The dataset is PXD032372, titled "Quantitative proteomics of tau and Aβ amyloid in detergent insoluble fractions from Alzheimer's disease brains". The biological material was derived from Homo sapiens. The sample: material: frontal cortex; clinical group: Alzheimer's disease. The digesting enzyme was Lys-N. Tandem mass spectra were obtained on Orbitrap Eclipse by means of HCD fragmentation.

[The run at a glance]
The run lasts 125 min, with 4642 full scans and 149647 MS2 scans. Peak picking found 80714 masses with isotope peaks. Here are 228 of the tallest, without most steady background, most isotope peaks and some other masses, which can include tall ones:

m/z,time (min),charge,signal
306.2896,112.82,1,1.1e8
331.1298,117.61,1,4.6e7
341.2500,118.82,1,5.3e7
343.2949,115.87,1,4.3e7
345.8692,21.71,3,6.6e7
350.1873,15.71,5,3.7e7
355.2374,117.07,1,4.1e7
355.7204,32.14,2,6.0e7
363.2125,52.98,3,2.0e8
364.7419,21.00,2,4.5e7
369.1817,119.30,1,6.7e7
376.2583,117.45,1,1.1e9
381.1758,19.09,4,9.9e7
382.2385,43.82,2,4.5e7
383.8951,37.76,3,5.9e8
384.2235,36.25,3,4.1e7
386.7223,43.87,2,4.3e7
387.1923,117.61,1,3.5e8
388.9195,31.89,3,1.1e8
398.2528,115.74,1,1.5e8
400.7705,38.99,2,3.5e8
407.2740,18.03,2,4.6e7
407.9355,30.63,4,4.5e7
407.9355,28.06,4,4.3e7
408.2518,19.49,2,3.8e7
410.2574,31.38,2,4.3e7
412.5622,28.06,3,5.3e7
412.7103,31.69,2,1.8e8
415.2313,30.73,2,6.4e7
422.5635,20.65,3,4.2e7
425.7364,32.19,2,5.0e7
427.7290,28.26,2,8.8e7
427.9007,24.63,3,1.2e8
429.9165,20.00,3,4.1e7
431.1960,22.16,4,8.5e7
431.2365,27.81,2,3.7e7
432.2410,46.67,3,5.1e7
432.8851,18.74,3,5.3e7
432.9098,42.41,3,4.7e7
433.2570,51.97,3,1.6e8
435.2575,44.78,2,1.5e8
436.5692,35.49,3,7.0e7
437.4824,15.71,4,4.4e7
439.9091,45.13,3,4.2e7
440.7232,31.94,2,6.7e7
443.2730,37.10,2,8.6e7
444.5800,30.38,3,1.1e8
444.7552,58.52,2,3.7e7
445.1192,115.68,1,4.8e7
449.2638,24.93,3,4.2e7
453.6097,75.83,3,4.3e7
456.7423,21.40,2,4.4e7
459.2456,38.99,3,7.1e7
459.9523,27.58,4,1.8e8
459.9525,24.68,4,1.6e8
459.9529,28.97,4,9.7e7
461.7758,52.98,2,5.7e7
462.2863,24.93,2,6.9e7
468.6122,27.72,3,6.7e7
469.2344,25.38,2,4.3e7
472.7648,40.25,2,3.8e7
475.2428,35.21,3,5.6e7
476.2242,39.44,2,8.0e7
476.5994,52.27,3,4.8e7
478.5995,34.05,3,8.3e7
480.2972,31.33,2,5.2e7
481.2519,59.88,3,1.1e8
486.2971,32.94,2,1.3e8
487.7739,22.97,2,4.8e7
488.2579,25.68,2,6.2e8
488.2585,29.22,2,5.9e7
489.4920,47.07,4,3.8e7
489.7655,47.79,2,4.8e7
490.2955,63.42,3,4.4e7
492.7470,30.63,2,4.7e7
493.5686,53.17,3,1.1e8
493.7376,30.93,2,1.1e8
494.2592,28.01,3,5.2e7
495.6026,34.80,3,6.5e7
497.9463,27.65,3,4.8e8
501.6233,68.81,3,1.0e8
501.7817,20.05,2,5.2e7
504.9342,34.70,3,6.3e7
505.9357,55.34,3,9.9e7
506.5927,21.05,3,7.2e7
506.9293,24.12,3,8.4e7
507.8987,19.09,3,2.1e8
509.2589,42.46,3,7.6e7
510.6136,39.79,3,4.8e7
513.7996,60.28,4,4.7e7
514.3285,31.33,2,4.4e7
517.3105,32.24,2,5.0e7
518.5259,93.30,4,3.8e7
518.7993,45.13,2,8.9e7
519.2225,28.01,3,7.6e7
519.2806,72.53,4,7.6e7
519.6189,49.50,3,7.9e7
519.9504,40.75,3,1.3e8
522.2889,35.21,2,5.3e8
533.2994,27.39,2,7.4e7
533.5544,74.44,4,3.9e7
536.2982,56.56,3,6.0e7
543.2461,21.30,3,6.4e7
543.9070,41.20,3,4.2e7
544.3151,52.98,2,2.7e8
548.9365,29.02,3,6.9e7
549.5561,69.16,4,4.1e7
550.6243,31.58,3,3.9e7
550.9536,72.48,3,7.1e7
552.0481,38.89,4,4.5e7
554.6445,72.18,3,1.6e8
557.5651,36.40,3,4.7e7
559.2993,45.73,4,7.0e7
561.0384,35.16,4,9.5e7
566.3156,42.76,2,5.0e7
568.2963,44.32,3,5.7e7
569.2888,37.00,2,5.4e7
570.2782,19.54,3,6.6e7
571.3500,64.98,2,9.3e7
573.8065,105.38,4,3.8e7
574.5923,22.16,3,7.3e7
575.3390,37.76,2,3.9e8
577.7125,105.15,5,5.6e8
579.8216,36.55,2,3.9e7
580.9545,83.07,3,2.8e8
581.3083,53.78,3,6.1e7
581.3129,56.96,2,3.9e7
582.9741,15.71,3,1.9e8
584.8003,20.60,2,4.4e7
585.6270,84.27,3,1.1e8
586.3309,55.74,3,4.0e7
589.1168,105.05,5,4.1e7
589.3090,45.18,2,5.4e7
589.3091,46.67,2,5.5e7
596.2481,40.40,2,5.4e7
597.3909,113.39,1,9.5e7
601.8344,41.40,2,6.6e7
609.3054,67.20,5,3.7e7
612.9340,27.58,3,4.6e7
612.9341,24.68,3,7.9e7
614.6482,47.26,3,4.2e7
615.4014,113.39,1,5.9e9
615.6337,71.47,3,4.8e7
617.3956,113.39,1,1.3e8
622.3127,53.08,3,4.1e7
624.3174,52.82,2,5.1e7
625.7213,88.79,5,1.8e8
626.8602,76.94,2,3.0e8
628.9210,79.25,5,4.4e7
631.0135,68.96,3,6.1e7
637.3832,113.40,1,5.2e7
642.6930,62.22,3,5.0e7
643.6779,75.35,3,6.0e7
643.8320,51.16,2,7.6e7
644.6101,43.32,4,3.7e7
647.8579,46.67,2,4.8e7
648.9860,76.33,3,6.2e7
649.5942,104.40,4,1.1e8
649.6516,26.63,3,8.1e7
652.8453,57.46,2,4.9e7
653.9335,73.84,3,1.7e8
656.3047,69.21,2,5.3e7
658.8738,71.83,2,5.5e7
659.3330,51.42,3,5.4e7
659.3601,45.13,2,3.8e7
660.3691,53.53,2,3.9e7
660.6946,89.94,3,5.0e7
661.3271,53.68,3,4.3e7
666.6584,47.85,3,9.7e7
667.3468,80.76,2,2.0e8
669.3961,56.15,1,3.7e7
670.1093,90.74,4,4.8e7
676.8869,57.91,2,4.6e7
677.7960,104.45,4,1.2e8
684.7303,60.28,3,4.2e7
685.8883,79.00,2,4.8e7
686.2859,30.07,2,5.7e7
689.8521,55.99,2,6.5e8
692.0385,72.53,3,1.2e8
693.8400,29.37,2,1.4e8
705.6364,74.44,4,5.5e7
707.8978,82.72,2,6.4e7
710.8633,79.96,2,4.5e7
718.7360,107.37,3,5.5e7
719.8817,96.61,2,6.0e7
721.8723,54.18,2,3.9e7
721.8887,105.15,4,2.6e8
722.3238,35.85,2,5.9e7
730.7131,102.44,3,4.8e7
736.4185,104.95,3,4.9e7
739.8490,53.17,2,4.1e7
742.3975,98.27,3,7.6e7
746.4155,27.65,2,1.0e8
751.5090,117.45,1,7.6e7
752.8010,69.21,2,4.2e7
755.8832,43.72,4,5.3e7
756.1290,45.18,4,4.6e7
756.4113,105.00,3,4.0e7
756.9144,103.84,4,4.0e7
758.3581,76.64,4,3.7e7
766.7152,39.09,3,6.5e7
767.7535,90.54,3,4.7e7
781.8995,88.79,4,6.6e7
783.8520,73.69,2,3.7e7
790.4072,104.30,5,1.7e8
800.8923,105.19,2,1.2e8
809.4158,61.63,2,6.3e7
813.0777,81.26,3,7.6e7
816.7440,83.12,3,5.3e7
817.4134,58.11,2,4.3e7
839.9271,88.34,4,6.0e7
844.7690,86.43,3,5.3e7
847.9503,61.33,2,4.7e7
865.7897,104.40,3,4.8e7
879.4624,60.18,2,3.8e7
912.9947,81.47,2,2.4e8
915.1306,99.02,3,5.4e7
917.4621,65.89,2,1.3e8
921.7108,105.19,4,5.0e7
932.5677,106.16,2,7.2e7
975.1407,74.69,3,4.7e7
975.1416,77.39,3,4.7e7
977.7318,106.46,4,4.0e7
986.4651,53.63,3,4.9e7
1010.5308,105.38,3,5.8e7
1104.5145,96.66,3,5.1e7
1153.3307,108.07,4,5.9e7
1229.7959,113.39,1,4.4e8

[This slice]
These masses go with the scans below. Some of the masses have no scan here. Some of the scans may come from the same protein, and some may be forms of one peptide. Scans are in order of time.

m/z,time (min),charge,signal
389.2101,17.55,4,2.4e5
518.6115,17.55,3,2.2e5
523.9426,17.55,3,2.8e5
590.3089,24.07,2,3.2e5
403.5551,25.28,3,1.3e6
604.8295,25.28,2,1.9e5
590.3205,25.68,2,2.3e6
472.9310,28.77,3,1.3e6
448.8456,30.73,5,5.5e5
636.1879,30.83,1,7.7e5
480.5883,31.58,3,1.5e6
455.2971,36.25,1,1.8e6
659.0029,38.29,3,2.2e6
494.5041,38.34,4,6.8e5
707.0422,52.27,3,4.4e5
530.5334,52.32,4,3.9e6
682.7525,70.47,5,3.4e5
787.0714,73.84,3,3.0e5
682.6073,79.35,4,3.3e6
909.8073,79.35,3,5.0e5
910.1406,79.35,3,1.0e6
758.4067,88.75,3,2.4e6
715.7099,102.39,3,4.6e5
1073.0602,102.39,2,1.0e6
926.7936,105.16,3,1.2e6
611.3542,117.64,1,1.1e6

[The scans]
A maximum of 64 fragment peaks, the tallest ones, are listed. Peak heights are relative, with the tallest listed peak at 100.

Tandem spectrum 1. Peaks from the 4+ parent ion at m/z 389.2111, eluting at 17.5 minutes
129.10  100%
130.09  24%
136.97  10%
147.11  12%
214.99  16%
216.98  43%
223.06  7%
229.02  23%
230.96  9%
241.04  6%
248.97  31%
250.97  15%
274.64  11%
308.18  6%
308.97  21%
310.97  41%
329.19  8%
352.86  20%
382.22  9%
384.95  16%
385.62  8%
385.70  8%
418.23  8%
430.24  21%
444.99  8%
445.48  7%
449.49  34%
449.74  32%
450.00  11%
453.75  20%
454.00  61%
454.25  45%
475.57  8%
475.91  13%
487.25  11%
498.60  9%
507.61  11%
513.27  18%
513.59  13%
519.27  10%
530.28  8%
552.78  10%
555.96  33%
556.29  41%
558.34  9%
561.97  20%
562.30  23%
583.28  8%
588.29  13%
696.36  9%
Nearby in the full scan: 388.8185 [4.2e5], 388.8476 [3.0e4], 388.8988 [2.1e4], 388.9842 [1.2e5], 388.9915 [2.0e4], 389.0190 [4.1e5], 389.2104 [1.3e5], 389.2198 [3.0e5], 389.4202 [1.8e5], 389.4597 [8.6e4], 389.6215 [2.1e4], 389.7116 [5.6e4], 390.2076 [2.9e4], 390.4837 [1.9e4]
Peak identities:
329.19  y3
430.24  y4
558.34  y5
552.78  y10++
588.29  y11++
475.91  y13+++
696.36  b6
274.64  b5-NH3++
384.95  parent-NH3++++
Putative IDs: {"KIHADMDGKKTPRG": "90%"}
From: PH and SEC7 domain-containing protein 3 (PSD3, Q9NYI0)

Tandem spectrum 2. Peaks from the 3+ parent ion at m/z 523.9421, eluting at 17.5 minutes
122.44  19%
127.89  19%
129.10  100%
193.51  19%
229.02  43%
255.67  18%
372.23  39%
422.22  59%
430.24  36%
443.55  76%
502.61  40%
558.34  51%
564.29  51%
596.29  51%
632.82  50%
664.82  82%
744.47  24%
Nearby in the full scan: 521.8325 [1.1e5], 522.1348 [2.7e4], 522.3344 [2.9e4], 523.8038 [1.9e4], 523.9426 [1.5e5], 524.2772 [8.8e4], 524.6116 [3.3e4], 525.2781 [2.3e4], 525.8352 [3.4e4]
Relative to scan 1, the neutral mass is about 15.99 Da heavier. Recurring here: scan 1's y4 and y5. Shifted by that mass, divided by the ion's charge: scan 1's y11++ to 596.29.
Peak identities:
430.24  y4
558.34  y5
372.23  y7++
596.29  y11++
664.82  y12++
443.55  y12+++
564.29  y11-CH4SO++
502.61  parent-CH4SO+++
Putative IDs: {"KIHADM(ox)DGKKTPRG": "90%"}
From: PH and SEC7 domain-containing protein 3 (PSD3, Q9NYI0)

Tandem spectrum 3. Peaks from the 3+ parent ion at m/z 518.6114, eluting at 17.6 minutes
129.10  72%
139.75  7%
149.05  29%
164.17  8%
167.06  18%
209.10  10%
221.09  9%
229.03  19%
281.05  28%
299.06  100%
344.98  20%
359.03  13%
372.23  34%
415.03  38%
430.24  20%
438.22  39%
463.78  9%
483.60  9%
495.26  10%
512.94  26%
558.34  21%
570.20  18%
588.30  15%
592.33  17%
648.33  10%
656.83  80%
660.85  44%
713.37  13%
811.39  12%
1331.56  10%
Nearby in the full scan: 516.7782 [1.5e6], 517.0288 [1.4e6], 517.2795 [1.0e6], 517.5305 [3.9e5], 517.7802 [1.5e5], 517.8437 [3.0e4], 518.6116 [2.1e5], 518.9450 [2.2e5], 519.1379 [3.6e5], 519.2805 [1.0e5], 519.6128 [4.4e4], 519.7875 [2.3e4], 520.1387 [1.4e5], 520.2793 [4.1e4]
Same neutral mass as scan 1, at another charge and at about the same time. The peaks in common include scan 1's y4, y5 and y11++.
Peak identities:
430.24  y4
558.34  y5
372.23  y7++
495.26  y9++
588.30  y11++
656.83  y12++
438.22  y12+++
713.37  y13++
512.94  parent-NH3+++
Putative IDs: {"KIHADMDGKKTPRG": "99%"}
From: PH and SEC7 domain-containing protein 3 (PSD3, Q9NYI0)

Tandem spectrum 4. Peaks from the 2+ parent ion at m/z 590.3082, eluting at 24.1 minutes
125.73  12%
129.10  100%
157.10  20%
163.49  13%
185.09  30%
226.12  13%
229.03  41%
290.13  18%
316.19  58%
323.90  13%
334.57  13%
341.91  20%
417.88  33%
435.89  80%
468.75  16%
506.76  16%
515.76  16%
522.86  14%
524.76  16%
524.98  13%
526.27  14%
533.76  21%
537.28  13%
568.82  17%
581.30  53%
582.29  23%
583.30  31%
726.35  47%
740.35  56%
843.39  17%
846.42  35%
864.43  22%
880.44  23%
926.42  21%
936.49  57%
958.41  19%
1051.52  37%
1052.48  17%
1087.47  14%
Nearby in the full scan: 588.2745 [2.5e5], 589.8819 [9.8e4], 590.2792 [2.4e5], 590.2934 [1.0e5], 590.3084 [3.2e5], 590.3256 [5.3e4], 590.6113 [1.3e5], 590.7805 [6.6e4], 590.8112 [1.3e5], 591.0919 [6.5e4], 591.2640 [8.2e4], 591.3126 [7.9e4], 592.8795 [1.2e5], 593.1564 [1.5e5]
Peak identities:
316.19  y3
936.49  y8
468.75  y8++
1051.52  y9
864.43  b7
524.76  b9++
226.12  b2-H2O
846.42  b7-H2O
581.30  parent-H2O++
Putative IDs: {"KDHRPETPSI": "99%"}
From: PH and SEC7 domain-containing protein 3 (PSD3, Q9NYI0)

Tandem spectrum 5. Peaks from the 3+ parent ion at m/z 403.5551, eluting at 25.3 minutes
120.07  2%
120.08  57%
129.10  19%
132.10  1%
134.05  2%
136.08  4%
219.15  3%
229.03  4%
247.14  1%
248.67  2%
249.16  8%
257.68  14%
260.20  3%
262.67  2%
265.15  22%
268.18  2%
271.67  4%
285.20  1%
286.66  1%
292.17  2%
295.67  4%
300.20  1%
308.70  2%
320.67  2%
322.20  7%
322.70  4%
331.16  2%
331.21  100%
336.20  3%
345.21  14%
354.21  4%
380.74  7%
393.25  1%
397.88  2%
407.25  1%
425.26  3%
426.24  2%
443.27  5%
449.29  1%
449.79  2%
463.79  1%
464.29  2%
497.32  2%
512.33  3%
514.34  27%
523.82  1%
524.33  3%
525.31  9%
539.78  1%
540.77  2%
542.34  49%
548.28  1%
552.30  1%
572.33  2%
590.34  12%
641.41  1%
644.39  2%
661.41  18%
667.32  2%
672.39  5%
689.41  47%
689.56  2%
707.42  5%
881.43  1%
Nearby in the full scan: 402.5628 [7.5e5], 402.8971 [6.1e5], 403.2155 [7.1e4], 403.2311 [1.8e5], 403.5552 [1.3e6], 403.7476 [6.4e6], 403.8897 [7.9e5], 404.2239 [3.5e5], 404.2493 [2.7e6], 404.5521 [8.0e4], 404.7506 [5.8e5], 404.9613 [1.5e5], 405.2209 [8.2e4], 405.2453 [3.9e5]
Peak identities:
132.10  y1
260.20  y2
552.30  y4
667.32  y5
881.43  y7
540.77  y9++
443.27  b4
542.34  b5
426.24  b4-NH3
524.33  b5-H2O
320.67  b6-NH3++
397.88  parent-NH3+++
136.08  imm Y
Putative IDs: {"KAKDVDEYKL": "90%"}
From: PH and SEC7 domain-containing protein 3 (PSD3, Q9NYI0)

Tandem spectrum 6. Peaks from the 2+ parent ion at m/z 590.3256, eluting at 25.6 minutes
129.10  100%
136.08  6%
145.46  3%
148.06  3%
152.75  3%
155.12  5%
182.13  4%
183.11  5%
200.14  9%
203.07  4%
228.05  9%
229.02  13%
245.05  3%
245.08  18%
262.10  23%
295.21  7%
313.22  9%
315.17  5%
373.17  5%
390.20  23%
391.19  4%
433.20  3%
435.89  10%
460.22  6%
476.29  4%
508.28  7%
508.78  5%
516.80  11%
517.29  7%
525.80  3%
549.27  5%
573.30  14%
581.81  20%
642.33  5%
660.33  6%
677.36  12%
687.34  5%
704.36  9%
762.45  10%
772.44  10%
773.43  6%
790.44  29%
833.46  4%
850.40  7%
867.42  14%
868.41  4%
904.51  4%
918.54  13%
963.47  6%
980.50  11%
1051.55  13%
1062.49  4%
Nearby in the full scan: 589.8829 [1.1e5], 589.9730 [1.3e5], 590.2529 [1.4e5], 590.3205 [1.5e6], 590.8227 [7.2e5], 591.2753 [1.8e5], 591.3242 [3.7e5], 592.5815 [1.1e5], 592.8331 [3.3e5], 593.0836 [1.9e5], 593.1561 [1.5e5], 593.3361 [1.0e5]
Peak identities:
148.06  y1
262.10  y2
390.20  y3
704.36  y6
867.42  y7
980.50  y8
1051.55  y9
200.14  b2
313.22  b3
476.29  b4
677.36  b6
790.44  b7
918.54  b8
516.80  b9++
245.08  y2-NH3
373.17  y3-NH3
687.34  y6-NH3
850.40  y7-NH3
963.47  y8-NH3
182.13  b2-H2O
183.11  b2-NH3
295.21  b3-H2O
573.30  b5-NH3
660.33  b6-NH3
772.44  b7-H2O
773.43  b7-NH3
508.28  b9-NH3++
762.45  a7
581.81  parent-NH3++
315.17  int NSI
391.19  int LYN
136.08  imm Y
Putative IDs: {"KALYNSIKNE": "90%"}
From: PH and SEC7 domain-containing protein 3 (PSD3, Q9NYI0)

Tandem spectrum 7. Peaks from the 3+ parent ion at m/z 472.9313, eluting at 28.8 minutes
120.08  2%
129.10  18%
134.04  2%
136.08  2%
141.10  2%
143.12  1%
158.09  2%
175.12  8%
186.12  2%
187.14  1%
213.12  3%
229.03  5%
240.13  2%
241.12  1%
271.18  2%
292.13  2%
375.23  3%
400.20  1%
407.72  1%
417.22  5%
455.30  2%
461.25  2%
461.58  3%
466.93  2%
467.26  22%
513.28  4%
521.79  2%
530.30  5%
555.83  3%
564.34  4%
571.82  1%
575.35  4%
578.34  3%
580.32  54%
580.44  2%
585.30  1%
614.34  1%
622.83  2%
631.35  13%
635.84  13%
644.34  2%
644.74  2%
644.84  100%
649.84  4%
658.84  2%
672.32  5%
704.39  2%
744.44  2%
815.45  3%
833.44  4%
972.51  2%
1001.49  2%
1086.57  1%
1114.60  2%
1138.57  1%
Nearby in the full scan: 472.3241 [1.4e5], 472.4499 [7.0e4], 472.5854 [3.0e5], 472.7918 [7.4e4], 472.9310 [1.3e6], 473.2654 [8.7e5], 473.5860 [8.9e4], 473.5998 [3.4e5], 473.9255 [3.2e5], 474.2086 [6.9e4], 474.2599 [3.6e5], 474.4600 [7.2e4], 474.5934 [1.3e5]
Peak identities:
175.12  y1
375.23  y3
575.35  y5
704.39  y6
833.44  y7
417.22  y7++
580.32  y10++
644.84  y11++
158.09  y1-NH3
271.18  y2-NH3
972.51  y8-NH3
571.82  y10-NH3++
635.84  y11-H2O++
240.13  b2-H2O
241.12  b2-NH3
466.93  parent-H2O+++
467.26  parent-NH3+++
Putative IDs: {"KEGIREETVSLR": "99%"}
From: Proteasome subunit beta type-1 (PSMB1, P20618)

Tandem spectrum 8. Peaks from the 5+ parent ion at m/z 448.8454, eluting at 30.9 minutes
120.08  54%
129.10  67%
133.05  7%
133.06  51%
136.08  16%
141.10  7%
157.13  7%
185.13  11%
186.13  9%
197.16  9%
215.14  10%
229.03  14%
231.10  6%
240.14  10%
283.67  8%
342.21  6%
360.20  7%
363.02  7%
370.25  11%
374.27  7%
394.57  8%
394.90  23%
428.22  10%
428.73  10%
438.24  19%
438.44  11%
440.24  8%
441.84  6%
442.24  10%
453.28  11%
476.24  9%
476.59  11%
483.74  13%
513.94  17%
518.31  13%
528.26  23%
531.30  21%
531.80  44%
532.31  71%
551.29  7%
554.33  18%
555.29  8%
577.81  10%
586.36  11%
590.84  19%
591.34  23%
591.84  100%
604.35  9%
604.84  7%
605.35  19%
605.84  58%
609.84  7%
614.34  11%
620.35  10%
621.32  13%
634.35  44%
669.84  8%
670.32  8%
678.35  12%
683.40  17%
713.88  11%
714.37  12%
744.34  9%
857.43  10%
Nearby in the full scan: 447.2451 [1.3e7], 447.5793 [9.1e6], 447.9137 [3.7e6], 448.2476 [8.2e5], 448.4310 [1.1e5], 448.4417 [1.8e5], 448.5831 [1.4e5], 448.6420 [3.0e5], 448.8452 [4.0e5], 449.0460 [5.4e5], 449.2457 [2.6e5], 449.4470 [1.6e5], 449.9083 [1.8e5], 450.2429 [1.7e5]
Peak identities:
374.27  y3
586.36  y5
683.40  y6
342.21  y6++
678.35  y11++
713.88  y12++
476.24  y12+++
513.94  y13+++
370.25  b3
669.84  y11-NH3++
240.14  b2-NH3
120.08  b2-H2O++
453.28  b4-H2O
554.33  b5-H2O
136.08  imm Y
Putative IDs: {"KQITTELAEHRSYPPDKKV": "90%"}
From: PH and SEC7 domain-containing protein 3 (PSD3, Q9NYI0)

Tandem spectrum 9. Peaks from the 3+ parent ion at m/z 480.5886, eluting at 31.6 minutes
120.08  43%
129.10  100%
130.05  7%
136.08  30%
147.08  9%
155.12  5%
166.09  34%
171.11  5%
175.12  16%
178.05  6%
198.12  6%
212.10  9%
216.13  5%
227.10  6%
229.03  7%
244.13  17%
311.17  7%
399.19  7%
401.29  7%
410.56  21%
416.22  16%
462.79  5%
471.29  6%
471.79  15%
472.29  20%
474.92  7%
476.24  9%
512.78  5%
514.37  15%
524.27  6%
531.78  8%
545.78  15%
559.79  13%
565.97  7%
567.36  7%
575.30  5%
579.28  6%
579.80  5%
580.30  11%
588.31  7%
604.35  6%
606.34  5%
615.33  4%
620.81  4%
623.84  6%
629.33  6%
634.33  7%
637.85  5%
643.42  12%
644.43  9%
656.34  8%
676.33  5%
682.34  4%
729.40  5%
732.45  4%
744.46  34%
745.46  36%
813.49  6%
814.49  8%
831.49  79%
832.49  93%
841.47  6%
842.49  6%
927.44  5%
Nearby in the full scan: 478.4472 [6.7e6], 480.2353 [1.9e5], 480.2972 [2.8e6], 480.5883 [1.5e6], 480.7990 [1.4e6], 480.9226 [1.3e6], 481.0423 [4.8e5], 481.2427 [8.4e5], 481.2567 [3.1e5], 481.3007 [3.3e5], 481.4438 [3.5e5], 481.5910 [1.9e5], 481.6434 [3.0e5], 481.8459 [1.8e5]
Peak identities:
166.09  y1
476.24  y4
604.35  y5
732.45  y6
512.78  y8++
620.81  y10++
656.34  y11++
416.22  b4
579.28  b5
588.31  b10++
637.85  b11++
399.19  b4-NH3
579.80  b10-NH3++
629.33  b11-NH3++
474.92  parent-NH3+++
311.17  int PNV
120.08  imm F
136.08  imm Y
Putative IDs: {"KATDYEKKPNVF": "99%"}
From: PH and SEC7 domain-containing protein 3 (PSD3, Q9NYI0)

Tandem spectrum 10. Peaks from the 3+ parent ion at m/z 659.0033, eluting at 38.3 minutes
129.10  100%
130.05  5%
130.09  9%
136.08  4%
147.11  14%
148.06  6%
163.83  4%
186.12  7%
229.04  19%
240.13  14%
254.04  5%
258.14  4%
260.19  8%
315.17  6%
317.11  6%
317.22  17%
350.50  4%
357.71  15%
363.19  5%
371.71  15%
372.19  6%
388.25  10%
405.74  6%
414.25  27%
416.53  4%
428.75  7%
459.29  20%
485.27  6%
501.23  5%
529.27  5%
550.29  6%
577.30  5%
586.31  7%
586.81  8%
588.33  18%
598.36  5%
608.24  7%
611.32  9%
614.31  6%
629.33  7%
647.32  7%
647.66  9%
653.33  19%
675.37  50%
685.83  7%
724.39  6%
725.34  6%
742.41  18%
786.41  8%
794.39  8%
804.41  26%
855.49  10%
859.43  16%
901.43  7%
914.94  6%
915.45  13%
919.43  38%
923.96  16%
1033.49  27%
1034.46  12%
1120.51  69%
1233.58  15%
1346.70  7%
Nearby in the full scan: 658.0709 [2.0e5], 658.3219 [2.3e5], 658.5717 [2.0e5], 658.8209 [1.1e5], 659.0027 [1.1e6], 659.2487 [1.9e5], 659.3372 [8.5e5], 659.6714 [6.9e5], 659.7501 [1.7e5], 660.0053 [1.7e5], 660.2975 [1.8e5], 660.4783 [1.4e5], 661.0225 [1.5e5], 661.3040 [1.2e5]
Peak identities:
147.11  y1
260.19  y2
317.22  y3
388.25  y4
459.29  y5
588.33  y6
675.37  y7
804.41  y8
919.43  y9
1033.49  y10
1120.51  y11
1233.58  y12
1346.70  y13
859.43  y17++
923.96  y18++
258.14  b2
315.17  b3
372.19  b4
629.33  b6
742.41  b7
371.71  b7++
855.49  b8
586.31  b11++
794.39  b15++
914.94  b18++
129.10  y1-H2O
130.09  y1-NH3
786.41  y8-H2O
901.43  y9-H2O
915.45  y18-NH3++
240.13  b2-H2O
611.32  b6-H2O
724.39  b7-H2O
363.19  b7-NH3++
577.30  b11-H2O++
685.83  b13-NH3++
653.33  parent-NH3+++
186.12  int GK
317.11  int SND
586.81  b11++ 13C
Putative IDs: {"KEGGKELLSNDESEAAGLK": "99%"}
From: PH and SEC7 domain-containing protein 3 (PSD3, Q9NYI0)

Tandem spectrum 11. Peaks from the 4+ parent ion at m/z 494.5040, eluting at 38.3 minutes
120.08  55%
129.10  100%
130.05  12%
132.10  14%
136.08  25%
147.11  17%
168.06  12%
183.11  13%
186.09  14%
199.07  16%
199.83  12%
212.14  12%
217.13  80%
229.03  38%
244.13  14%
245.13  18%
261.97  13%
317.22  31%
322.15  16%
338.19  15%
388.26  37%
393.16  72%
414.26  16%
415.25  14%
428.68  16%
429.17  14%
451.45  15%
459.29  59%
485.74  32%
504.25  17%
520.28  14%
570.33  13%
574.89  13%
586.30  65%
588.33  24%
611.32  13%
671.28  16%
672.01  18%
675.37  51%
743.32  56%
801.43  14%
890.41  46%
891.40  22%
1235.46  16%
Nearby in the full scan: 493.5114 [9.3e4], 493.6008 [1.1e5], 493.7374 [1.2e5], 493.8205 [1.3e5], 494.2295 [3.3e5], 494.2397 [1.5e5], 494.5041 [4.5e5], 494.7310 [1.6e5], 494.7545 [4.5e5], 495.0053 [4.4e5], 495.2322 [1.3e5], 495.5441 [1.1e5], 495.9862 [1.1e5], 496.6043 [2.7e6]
The same neutral mass as scan 10, at another charge and at about the same time. Recurring here: scan 10's b11++, y1, y3, y4, y5, y6 and y7.
Peak identities:
147.11  y1
317.22  y3
388.26  y4
459.29  y5
588.33  y6
675.37  y7
338.19  y7++
586.30  b11++
129.10  y1-H2O
570.33  y6-H2O
611.32  b6-H2O
520.28  b10-NH3++
Putative IDs: {"KEGGKELLSNDESEAAGLK": "90%"}
From: PH and SEC7 domain-containing protein 3 (PSD3, Q9NYI0)

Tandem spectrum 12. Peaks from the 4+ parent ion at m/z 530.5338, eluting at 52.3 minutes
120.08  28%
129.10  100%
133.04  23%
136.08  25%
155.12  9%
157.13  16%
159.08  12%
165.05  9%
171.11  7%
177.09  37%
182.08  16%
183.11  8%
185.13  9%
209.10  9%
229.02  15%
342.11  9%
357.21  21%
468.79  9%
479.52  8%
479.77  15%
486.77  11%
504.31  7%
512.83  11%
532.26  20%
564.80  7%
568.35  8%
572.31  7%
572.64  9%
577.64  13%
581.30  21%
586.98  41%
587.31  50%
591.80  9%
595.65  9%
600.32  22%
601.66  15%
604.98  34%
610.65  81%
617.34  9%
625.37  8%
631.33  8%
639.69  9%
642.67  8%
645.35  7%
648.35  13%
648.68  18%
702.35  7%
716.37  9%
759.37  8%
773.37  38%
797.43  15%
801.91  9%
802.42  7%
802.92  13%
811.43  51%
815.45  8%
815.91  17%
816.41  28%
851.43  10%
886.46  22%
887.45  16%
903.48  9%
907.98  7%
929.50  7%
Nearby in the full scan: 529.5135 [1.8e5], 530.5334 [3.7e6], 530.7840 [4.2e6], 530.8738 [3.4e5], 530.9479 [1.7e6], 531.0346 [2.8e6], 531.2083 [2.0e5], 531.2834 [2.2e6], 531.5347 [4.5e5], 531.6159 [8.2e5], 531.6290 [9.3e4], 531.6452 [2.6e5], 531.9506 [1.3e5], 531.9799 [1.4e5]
Peak identities:
177.09  y2
617.34  y12++
773.37  b7
886.46  b8
564.80  b10++
600.32  b11++
811.43  b15++
586.98  b16+++
610.65  b17+++
648.35  b18+++
159.08  y2-H2O
851.43  y16-H2O++
183.11  b2-NH3
591.80  b11-NH3++
802.42  b15-H2O++
802.92  b15-NH3++
357.21  int DLK
587.31  b16+++ 13C
648.68  b18+++ 13C
Putative IDs: {"KALSEEDLKNAVSVHHALAS": "90%"}
From: PH and SEC7 domain-containing protein 3 (PSD3, Q9NYI0)

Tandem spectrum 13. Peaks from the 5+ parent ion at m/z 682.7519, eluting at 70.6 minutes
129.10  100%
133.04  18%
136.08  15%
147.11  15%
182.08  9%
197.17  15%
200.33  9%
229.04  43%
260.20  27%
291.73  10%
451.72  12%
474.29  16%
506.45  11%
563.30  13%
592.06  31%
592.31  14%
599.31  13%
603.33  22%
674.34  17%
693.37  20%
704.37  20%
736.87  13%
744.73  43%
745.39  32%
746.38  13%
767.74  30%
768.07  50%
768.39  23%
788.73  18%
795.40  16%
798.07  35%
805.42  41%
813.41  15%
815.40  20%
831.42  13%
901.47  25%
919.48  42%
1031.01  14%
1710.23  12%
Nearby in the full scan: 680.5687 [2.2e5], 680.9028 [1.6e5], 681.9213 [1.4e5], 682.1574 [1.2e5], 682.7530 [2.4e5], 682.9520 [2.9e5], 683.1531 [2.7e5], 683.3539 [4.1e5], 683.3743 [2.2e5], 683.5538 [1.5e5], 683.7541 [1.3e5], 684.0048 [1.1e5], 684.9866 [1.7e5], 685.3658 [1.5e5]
Peak identities:
147.11  y1
260.20  y2
474.29  y4
603.33  y5
704.37  y6
805.42  y7
919.48  y8
745.39  b12++
693.37  b17+++
744.73  b19+++
798.07  b20+++
129.10  y1-H2O
901.47  y8-H2O
451.72  y8-NH3++
736.87  b12-NH3++
133.04  imm C(cam)
Putative IDs: {"KILDSQERAFWDVHRPVPGC(cam)VNTTEVDIK": "90%"}
From: Isoform 4 of Regulator of G-protein signaling 7 (RGS7, P49802-4) (or a close relative)

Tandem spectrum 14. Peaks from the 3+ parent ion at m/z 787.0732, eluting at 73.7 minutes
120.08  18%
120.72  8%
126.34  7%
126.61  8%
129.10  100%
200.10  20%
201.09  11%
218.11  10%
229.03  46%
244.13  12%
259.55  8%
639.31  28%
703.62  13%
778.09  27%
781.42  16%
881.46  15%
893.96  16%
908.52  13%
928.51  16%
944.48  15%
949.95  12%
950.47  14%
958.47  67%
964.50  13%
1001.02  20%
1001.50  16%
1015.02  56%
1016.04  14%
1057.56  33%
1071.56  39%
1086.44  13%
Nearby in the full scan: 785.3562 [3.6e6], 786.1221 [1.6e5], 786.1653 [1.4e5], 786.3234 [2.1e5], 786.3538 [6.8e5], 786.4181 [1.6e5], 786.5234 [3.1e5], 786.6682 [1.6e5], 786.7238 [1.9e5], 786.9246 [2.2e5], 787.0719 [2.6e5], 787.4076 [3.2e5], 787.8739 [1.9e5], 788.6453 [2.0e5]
Peak identities:
218.11  y2
893.96  b15++
958.47  b16++
1015.02  b17++
1071.56  b18++
200.10  y2-H2O
201.09  y2-NH3
881.46  y15-NH3++
949.95  b16-NH3++
781.42  parent-NH3+++
120.08  imm F
Putative IDs: {"KSDSYPRFIRSSAYQELLQA": "60%"}
From: Isoform 4 of Regulator of G-protein signaling 7 (RGS7, P49802-4) (or a close relative), if the peptide is right

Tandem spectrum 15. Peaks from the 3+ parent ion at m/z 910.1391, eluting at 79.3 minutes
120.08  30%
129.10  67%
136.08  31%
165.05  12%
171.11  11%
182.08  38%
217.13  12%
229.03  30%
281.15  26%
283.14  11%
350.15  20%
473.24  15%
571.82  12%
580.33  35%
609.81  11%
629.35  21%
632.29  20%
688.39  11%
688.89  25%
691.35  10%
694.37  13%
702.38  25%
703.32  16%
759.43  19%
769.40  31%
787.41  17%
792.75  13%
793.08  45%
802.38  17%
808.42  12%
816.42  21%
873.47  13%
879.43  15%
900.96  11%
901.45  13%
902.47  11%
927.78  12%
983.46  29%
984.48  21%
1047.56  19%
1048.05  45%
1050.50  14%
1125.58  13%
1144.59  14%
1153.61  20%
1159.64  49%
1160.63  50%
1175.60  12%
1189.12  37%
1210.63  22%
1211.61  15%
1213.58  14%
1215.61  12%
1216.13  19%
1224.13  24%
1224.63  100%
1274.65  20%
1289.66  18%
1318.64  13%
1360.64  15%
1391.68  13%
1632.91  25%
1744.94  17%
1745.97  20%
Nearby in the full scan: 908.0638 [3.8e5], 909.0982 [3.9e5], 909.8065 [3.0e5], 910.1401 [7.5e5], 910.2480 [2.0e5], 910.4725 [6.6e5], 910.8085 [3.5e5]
Peak identities:
182.08  y1
281.15  y2
983.46  y9
1160.63  b11
629.35  b12++
759.43  b14++
1745.97  b16
873.47  b16++
1048.05  b19++
1153.61  b21++
1189.12  b22++
1224.63  b23++
571.82  b11-H2O++
694.37  b13-NH3++
808.42  b15-NH3++
1144.59  b21-H2O++
1215.61  b23-H2O++
1216.13  b23-NH3++
283.14  int PNA
350.15  int PHD
473.24  int N(deam)PFL
632.29  int PHDPNA
120.08  imm F
136.08  imm Y
Putative IDs: {"KTISRIGSTTN(deam)PFLDIPHDPNAAVY": "55%"}
From: PH and SEC7 domain-containing protein 3 (PSD3, Q9NYI0), if the peptide is right

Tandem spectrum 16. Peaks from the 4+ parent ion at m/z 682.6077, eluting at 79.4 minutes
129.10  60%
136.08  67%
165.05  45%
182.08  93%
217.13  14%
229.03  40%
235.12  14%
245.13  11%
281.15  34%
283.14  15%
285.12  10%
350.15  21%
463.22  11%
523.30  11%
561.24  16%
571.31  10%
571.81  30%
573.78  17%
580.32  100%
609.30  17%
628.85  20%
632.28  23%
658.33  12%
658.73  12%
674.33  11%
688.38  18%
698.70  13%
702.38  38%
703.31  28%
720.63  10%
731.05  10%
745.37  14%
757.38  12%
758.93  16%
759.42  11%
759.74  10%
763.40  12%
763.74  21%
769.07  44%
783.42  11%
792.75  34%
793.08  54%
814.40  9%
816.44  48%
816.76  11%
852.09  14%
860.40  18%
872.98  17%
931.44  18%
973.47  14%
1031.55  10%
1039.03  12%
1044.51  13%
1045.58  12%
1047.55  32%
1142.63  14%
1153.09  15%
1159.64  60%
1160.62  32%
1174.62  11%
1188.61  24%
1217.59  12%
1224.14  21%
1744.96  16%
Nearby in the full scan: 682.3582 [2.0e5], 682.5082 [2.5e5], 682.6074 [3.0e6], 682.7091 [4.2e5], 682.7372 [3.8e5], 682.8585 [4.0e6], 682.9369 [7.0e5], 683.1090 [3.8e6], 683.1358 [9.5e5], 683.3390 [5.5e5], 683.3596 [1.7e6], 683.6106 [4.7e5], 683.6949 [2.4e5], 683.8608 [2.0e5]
Peak identities:
182.08  y1
281.15  y2
523.30  b10++
1159.64  b11
580.32  b11++
628.85  b12++
702.38  b13++
758.93  b14++
816.44  b15++
1744.96  b16
872.98  b16++
1047.55  b19++
698.70  b19+++
731.05  b20+++
1153.09  b21++
769.07  b21+++
1188.61  b22++
792.75  b22+++
1224.14  b23++
1142.63  b11-NH3
571.31  b11-H2O++
571.81  b11-NH3++
1039.03  b19-NH3++
217.13  int PF-CO
235.12  int PH
245.13  int PF
283.14  int PNA
350.15  int PHD
561.24  int PHDPN
632.28  int PHDPNA
136.08  imm Y
793.08  b22+++ 13C
Putative IDs: {"KTISRIGSTTNPFLDIPHDPNAAVY": "99%"}
From: PH and SEC7 domain-containing protein 3 (PSD3, Q9NYI0)

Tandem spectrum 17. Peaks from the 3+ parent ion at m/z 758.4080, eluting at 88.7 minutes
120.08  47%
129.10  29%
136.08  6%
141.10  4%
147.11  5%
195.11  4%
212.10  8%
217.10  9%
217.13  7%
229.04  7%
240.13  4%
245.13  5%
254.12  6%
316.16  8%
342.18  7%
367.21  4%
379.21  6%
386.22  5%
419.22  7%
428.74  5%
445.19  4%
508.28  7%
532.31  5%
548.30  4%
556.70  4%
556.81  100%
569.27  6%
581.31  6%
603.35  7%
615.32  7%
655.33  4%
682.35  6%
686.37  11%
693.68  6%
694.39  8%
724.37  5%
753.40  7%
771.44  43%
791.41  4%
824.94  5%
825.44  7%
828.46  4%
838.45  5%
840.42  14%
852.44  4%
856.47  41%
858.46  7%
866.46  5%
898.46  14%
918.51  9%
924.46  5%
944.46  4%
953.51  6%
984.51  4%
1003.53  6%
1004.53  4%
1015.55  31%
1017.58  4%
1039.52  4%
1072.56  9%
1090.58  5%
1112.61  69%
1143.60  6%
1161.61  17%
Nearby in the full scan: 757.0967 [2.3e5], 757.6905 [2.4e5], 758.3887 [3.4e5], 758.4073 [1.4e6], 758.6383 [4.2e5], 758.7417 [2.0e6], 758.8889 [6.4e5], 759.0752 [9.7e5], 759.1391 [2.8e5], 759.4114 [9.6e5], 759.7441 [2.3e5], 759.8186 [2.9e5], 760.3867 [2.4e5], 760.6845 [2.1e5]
Peak identities:
147.11  y1
419.22  y4
532.31  y5
603.35  y6
771.44  y8
386.22  y8++
918.51  y9
1015.55  y10
508.28  y10++
1112.61  y11
556.81  y11++
615.32  b5
686.37  b6
379.21  b7++
856.47  b8
428.74  b8++
1003.53  b9
1090.58  b10
1161.61  b11
581.31  b11++
129.10  y1-H2O
548.30  y11-NH3++
1072.56  b10-H2O
1143.60  b11-H2O
791.41  b15-H2O++
195.11  int PP
217.13  int PF-CO
240.13  int PAA
245.13  int PF
316.16  int FPA
342.18  int PPF
445.19  int NC(cam)VA
120.08  imm F
Putative IDs: {"KINC(cam)VAAVFSAPPFPAAIGSQK": "99%"}
From: PH and SEC7 domain-containing protein 3 (PSD3, Q9NYI0)

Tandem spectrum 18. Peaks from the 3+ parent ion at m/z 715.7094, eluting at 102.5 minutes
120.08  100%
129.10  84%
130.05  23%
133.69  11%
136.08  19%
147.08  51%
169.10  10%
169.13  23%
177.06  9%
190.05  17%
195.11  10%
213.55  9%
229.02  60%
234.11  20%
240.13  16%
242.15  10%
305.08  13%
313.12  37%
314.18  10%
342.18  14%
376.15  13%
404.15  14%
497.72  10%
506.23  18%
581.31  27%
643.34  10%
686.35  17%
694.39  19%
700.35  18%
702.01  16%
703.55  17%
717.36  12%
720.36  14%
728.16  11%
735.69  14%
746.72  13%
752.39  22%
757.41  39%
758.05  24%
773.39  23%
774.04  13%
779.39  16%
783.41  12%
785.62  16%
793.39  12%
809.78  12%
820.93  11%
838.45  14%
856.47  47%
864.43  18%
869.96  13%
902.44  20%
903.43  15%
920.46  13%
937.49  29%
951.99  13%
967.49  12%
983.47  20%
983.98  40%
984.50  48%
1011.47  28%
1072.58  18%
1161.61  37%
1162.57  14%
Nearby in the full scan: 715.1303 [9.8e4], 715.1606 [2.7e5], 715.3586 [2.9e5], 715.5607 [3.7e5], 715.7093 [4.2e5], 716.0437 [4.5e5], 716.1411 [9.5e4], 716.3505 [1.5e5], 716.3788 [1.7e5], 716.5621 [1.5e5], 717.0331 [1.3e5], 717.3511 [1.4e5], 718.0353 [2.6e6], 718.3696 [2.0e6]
Against scan 17, this peptide measures about 128.10 Da lighter. Recurring here: scan 17's b6, b8, b11 and b11++. Moved by the same mass: scan 17's y8 to 643.34 (y7 here), y11 to 984.50 (y10 here).
Peak identities:
147.08  y1
234.11  y2
643.34  y7
984.50  y10
686.35  b6
757.41  b7
856.47  b8
1161.61  b11
581.31  b11++
130.05  y1-NH3
773.39  y8-NH3
967.49  y10-NH3
838.45  b8-H2O
1072.58  b10-H2O
240.13  int PAA
342.18  int PPF
120.08  imm F
Putative IDs: {"KINC(cam)VAAVFSAPPFPAAIGSQ": "90%"}
From: PH and SEC7 domain-containing protein 3 (PSD3, Q9NYI0)

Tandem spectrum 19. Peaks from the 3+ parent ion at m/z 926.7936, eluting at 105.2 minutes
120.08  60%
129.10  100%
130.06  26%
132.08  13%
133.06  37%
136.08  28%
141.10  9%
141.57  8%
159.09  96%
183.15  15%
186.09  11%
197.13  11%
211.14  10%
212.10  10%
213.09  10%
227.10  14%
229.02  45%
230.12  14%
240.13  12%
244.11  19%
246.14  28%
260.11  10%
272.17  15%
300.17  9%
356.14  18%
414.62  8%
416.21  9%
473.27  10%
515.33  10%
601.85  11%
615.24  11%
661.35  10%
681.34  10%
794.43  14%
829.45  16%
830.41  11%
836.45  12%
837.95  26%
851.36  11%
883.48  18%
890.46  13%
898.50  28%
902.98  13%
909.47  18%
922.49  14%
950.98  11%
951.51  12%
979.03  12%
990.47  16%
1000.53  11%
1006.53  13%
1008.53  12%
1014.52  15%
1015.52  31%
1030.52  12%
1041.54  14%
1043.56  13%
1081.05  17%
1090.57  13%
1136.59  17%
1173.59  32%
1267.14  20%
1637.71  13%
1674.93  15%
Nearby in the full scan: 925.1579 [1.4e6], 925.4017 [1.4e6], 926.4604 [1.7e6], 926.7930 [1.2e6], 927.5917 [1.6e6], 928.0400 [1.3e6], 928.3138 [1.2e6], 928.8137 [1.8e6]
Peak identities:
133.06  y1
246.14  y2
416.21  b4
794.43  b13++
837.95  b14++
1015.52  b17++
1081.05  b18++
1173.59  b20++
356.14  int PEE
615.24  int PEEMQ
120.08  imm F
159.09  imm W
Putative IDs: {"KTADWRVLLFQTQSPEEMQGWIN picked at isotope +1": "90%"}
From: PH and SEC7 domain-containing protein 3 (PSD3, Q9NYI0)

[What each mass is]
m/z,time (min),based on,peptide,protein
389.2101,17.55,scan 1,KIHADMDGKKTPRG,PSD3
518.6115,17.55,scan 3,KIHADMDGKKTPRG,PSD3
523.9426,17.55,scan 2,KIHADM(ox)DGKKTPRG,PSD3
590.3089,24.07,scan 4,KDHRPETPSI,PSD3
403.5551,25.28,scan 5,KAKDVDEYKL,PSD3
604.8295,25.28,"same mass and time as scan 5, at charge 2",KAKDVDEYKL,PSD3
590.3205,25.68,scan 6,KALYNSIKNE,PSD3
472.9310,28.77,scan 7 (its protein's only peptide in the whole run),KEGIREETVSLR,PSMB1 (rests on one peptide)
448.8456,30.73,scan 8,KQITTELAEHRSYPPDKKV,PSD3
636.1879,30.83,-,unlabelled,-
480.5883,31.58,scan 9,KATDYEKKPNVF,PSD3
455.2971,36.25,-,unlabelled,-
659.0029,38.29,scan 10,KEGGKELLSNDESEAAGLK,PSD3
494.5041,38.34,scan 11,KEGGKELLSNDESEAAGLK,PSD3
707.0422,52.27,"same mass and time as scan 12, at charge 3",KALSEEDLKNAVSVHHALAS,PSD3
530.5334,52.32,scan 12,KALSEEDLKNAVSVHHALAS,PSD3
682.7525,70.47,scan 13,KILDSQERAFWDVHRPVPGC(cam)VNTTEVDIK,RGS7 (or a close relative)
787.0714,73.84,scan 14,KSDSYPRFIRSSAYQELLQA (uncertain),"RGS7 (or a close relative), if the peptide is right"
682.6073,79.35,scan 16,KTISRIGSTTNPFLDIPHDPNAAVY,PSD3
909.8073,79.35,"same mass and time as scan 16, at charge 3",KTISRIGSTTNPFLDIPHDPNAAVY,PSD3
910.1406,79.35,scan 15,KTISRIGSTTN(deam)PFLDIPHDPNAAVY (uncertain),"PSD3, if the peptide is right"
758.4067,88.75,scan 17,KINC(cam)VAAVFSAPPFPAAIGSQK,PSD3
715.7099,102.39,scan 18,KINC(cam)VAAVFSAPPFPAAIGSQ,PSD3
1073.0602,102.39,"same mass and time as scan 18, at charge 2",KINC(cam)VAAVFSAPPFPAAIGSQ,PSD3
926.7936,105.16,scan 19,KTADWRVLLFQTQSPEEMQGWIN picked at isotope +1,PSD3
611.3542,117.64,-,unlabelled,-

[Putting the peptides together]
- Scans 1, 2, 3, 4, 5, 6, 8, 9, 10, 11, 12, 16, 17, 18 and 19: 12 peptides of PH and SEC7 domain-containing protein 3 (PSD3, Q9NYI0). These scans cover residues 725-734, 763-787, 795-808, 835-866, 869-913, 941-969, 989-1007 and 1034-1043 of its 1048 residues. Scan 15 may belong here too.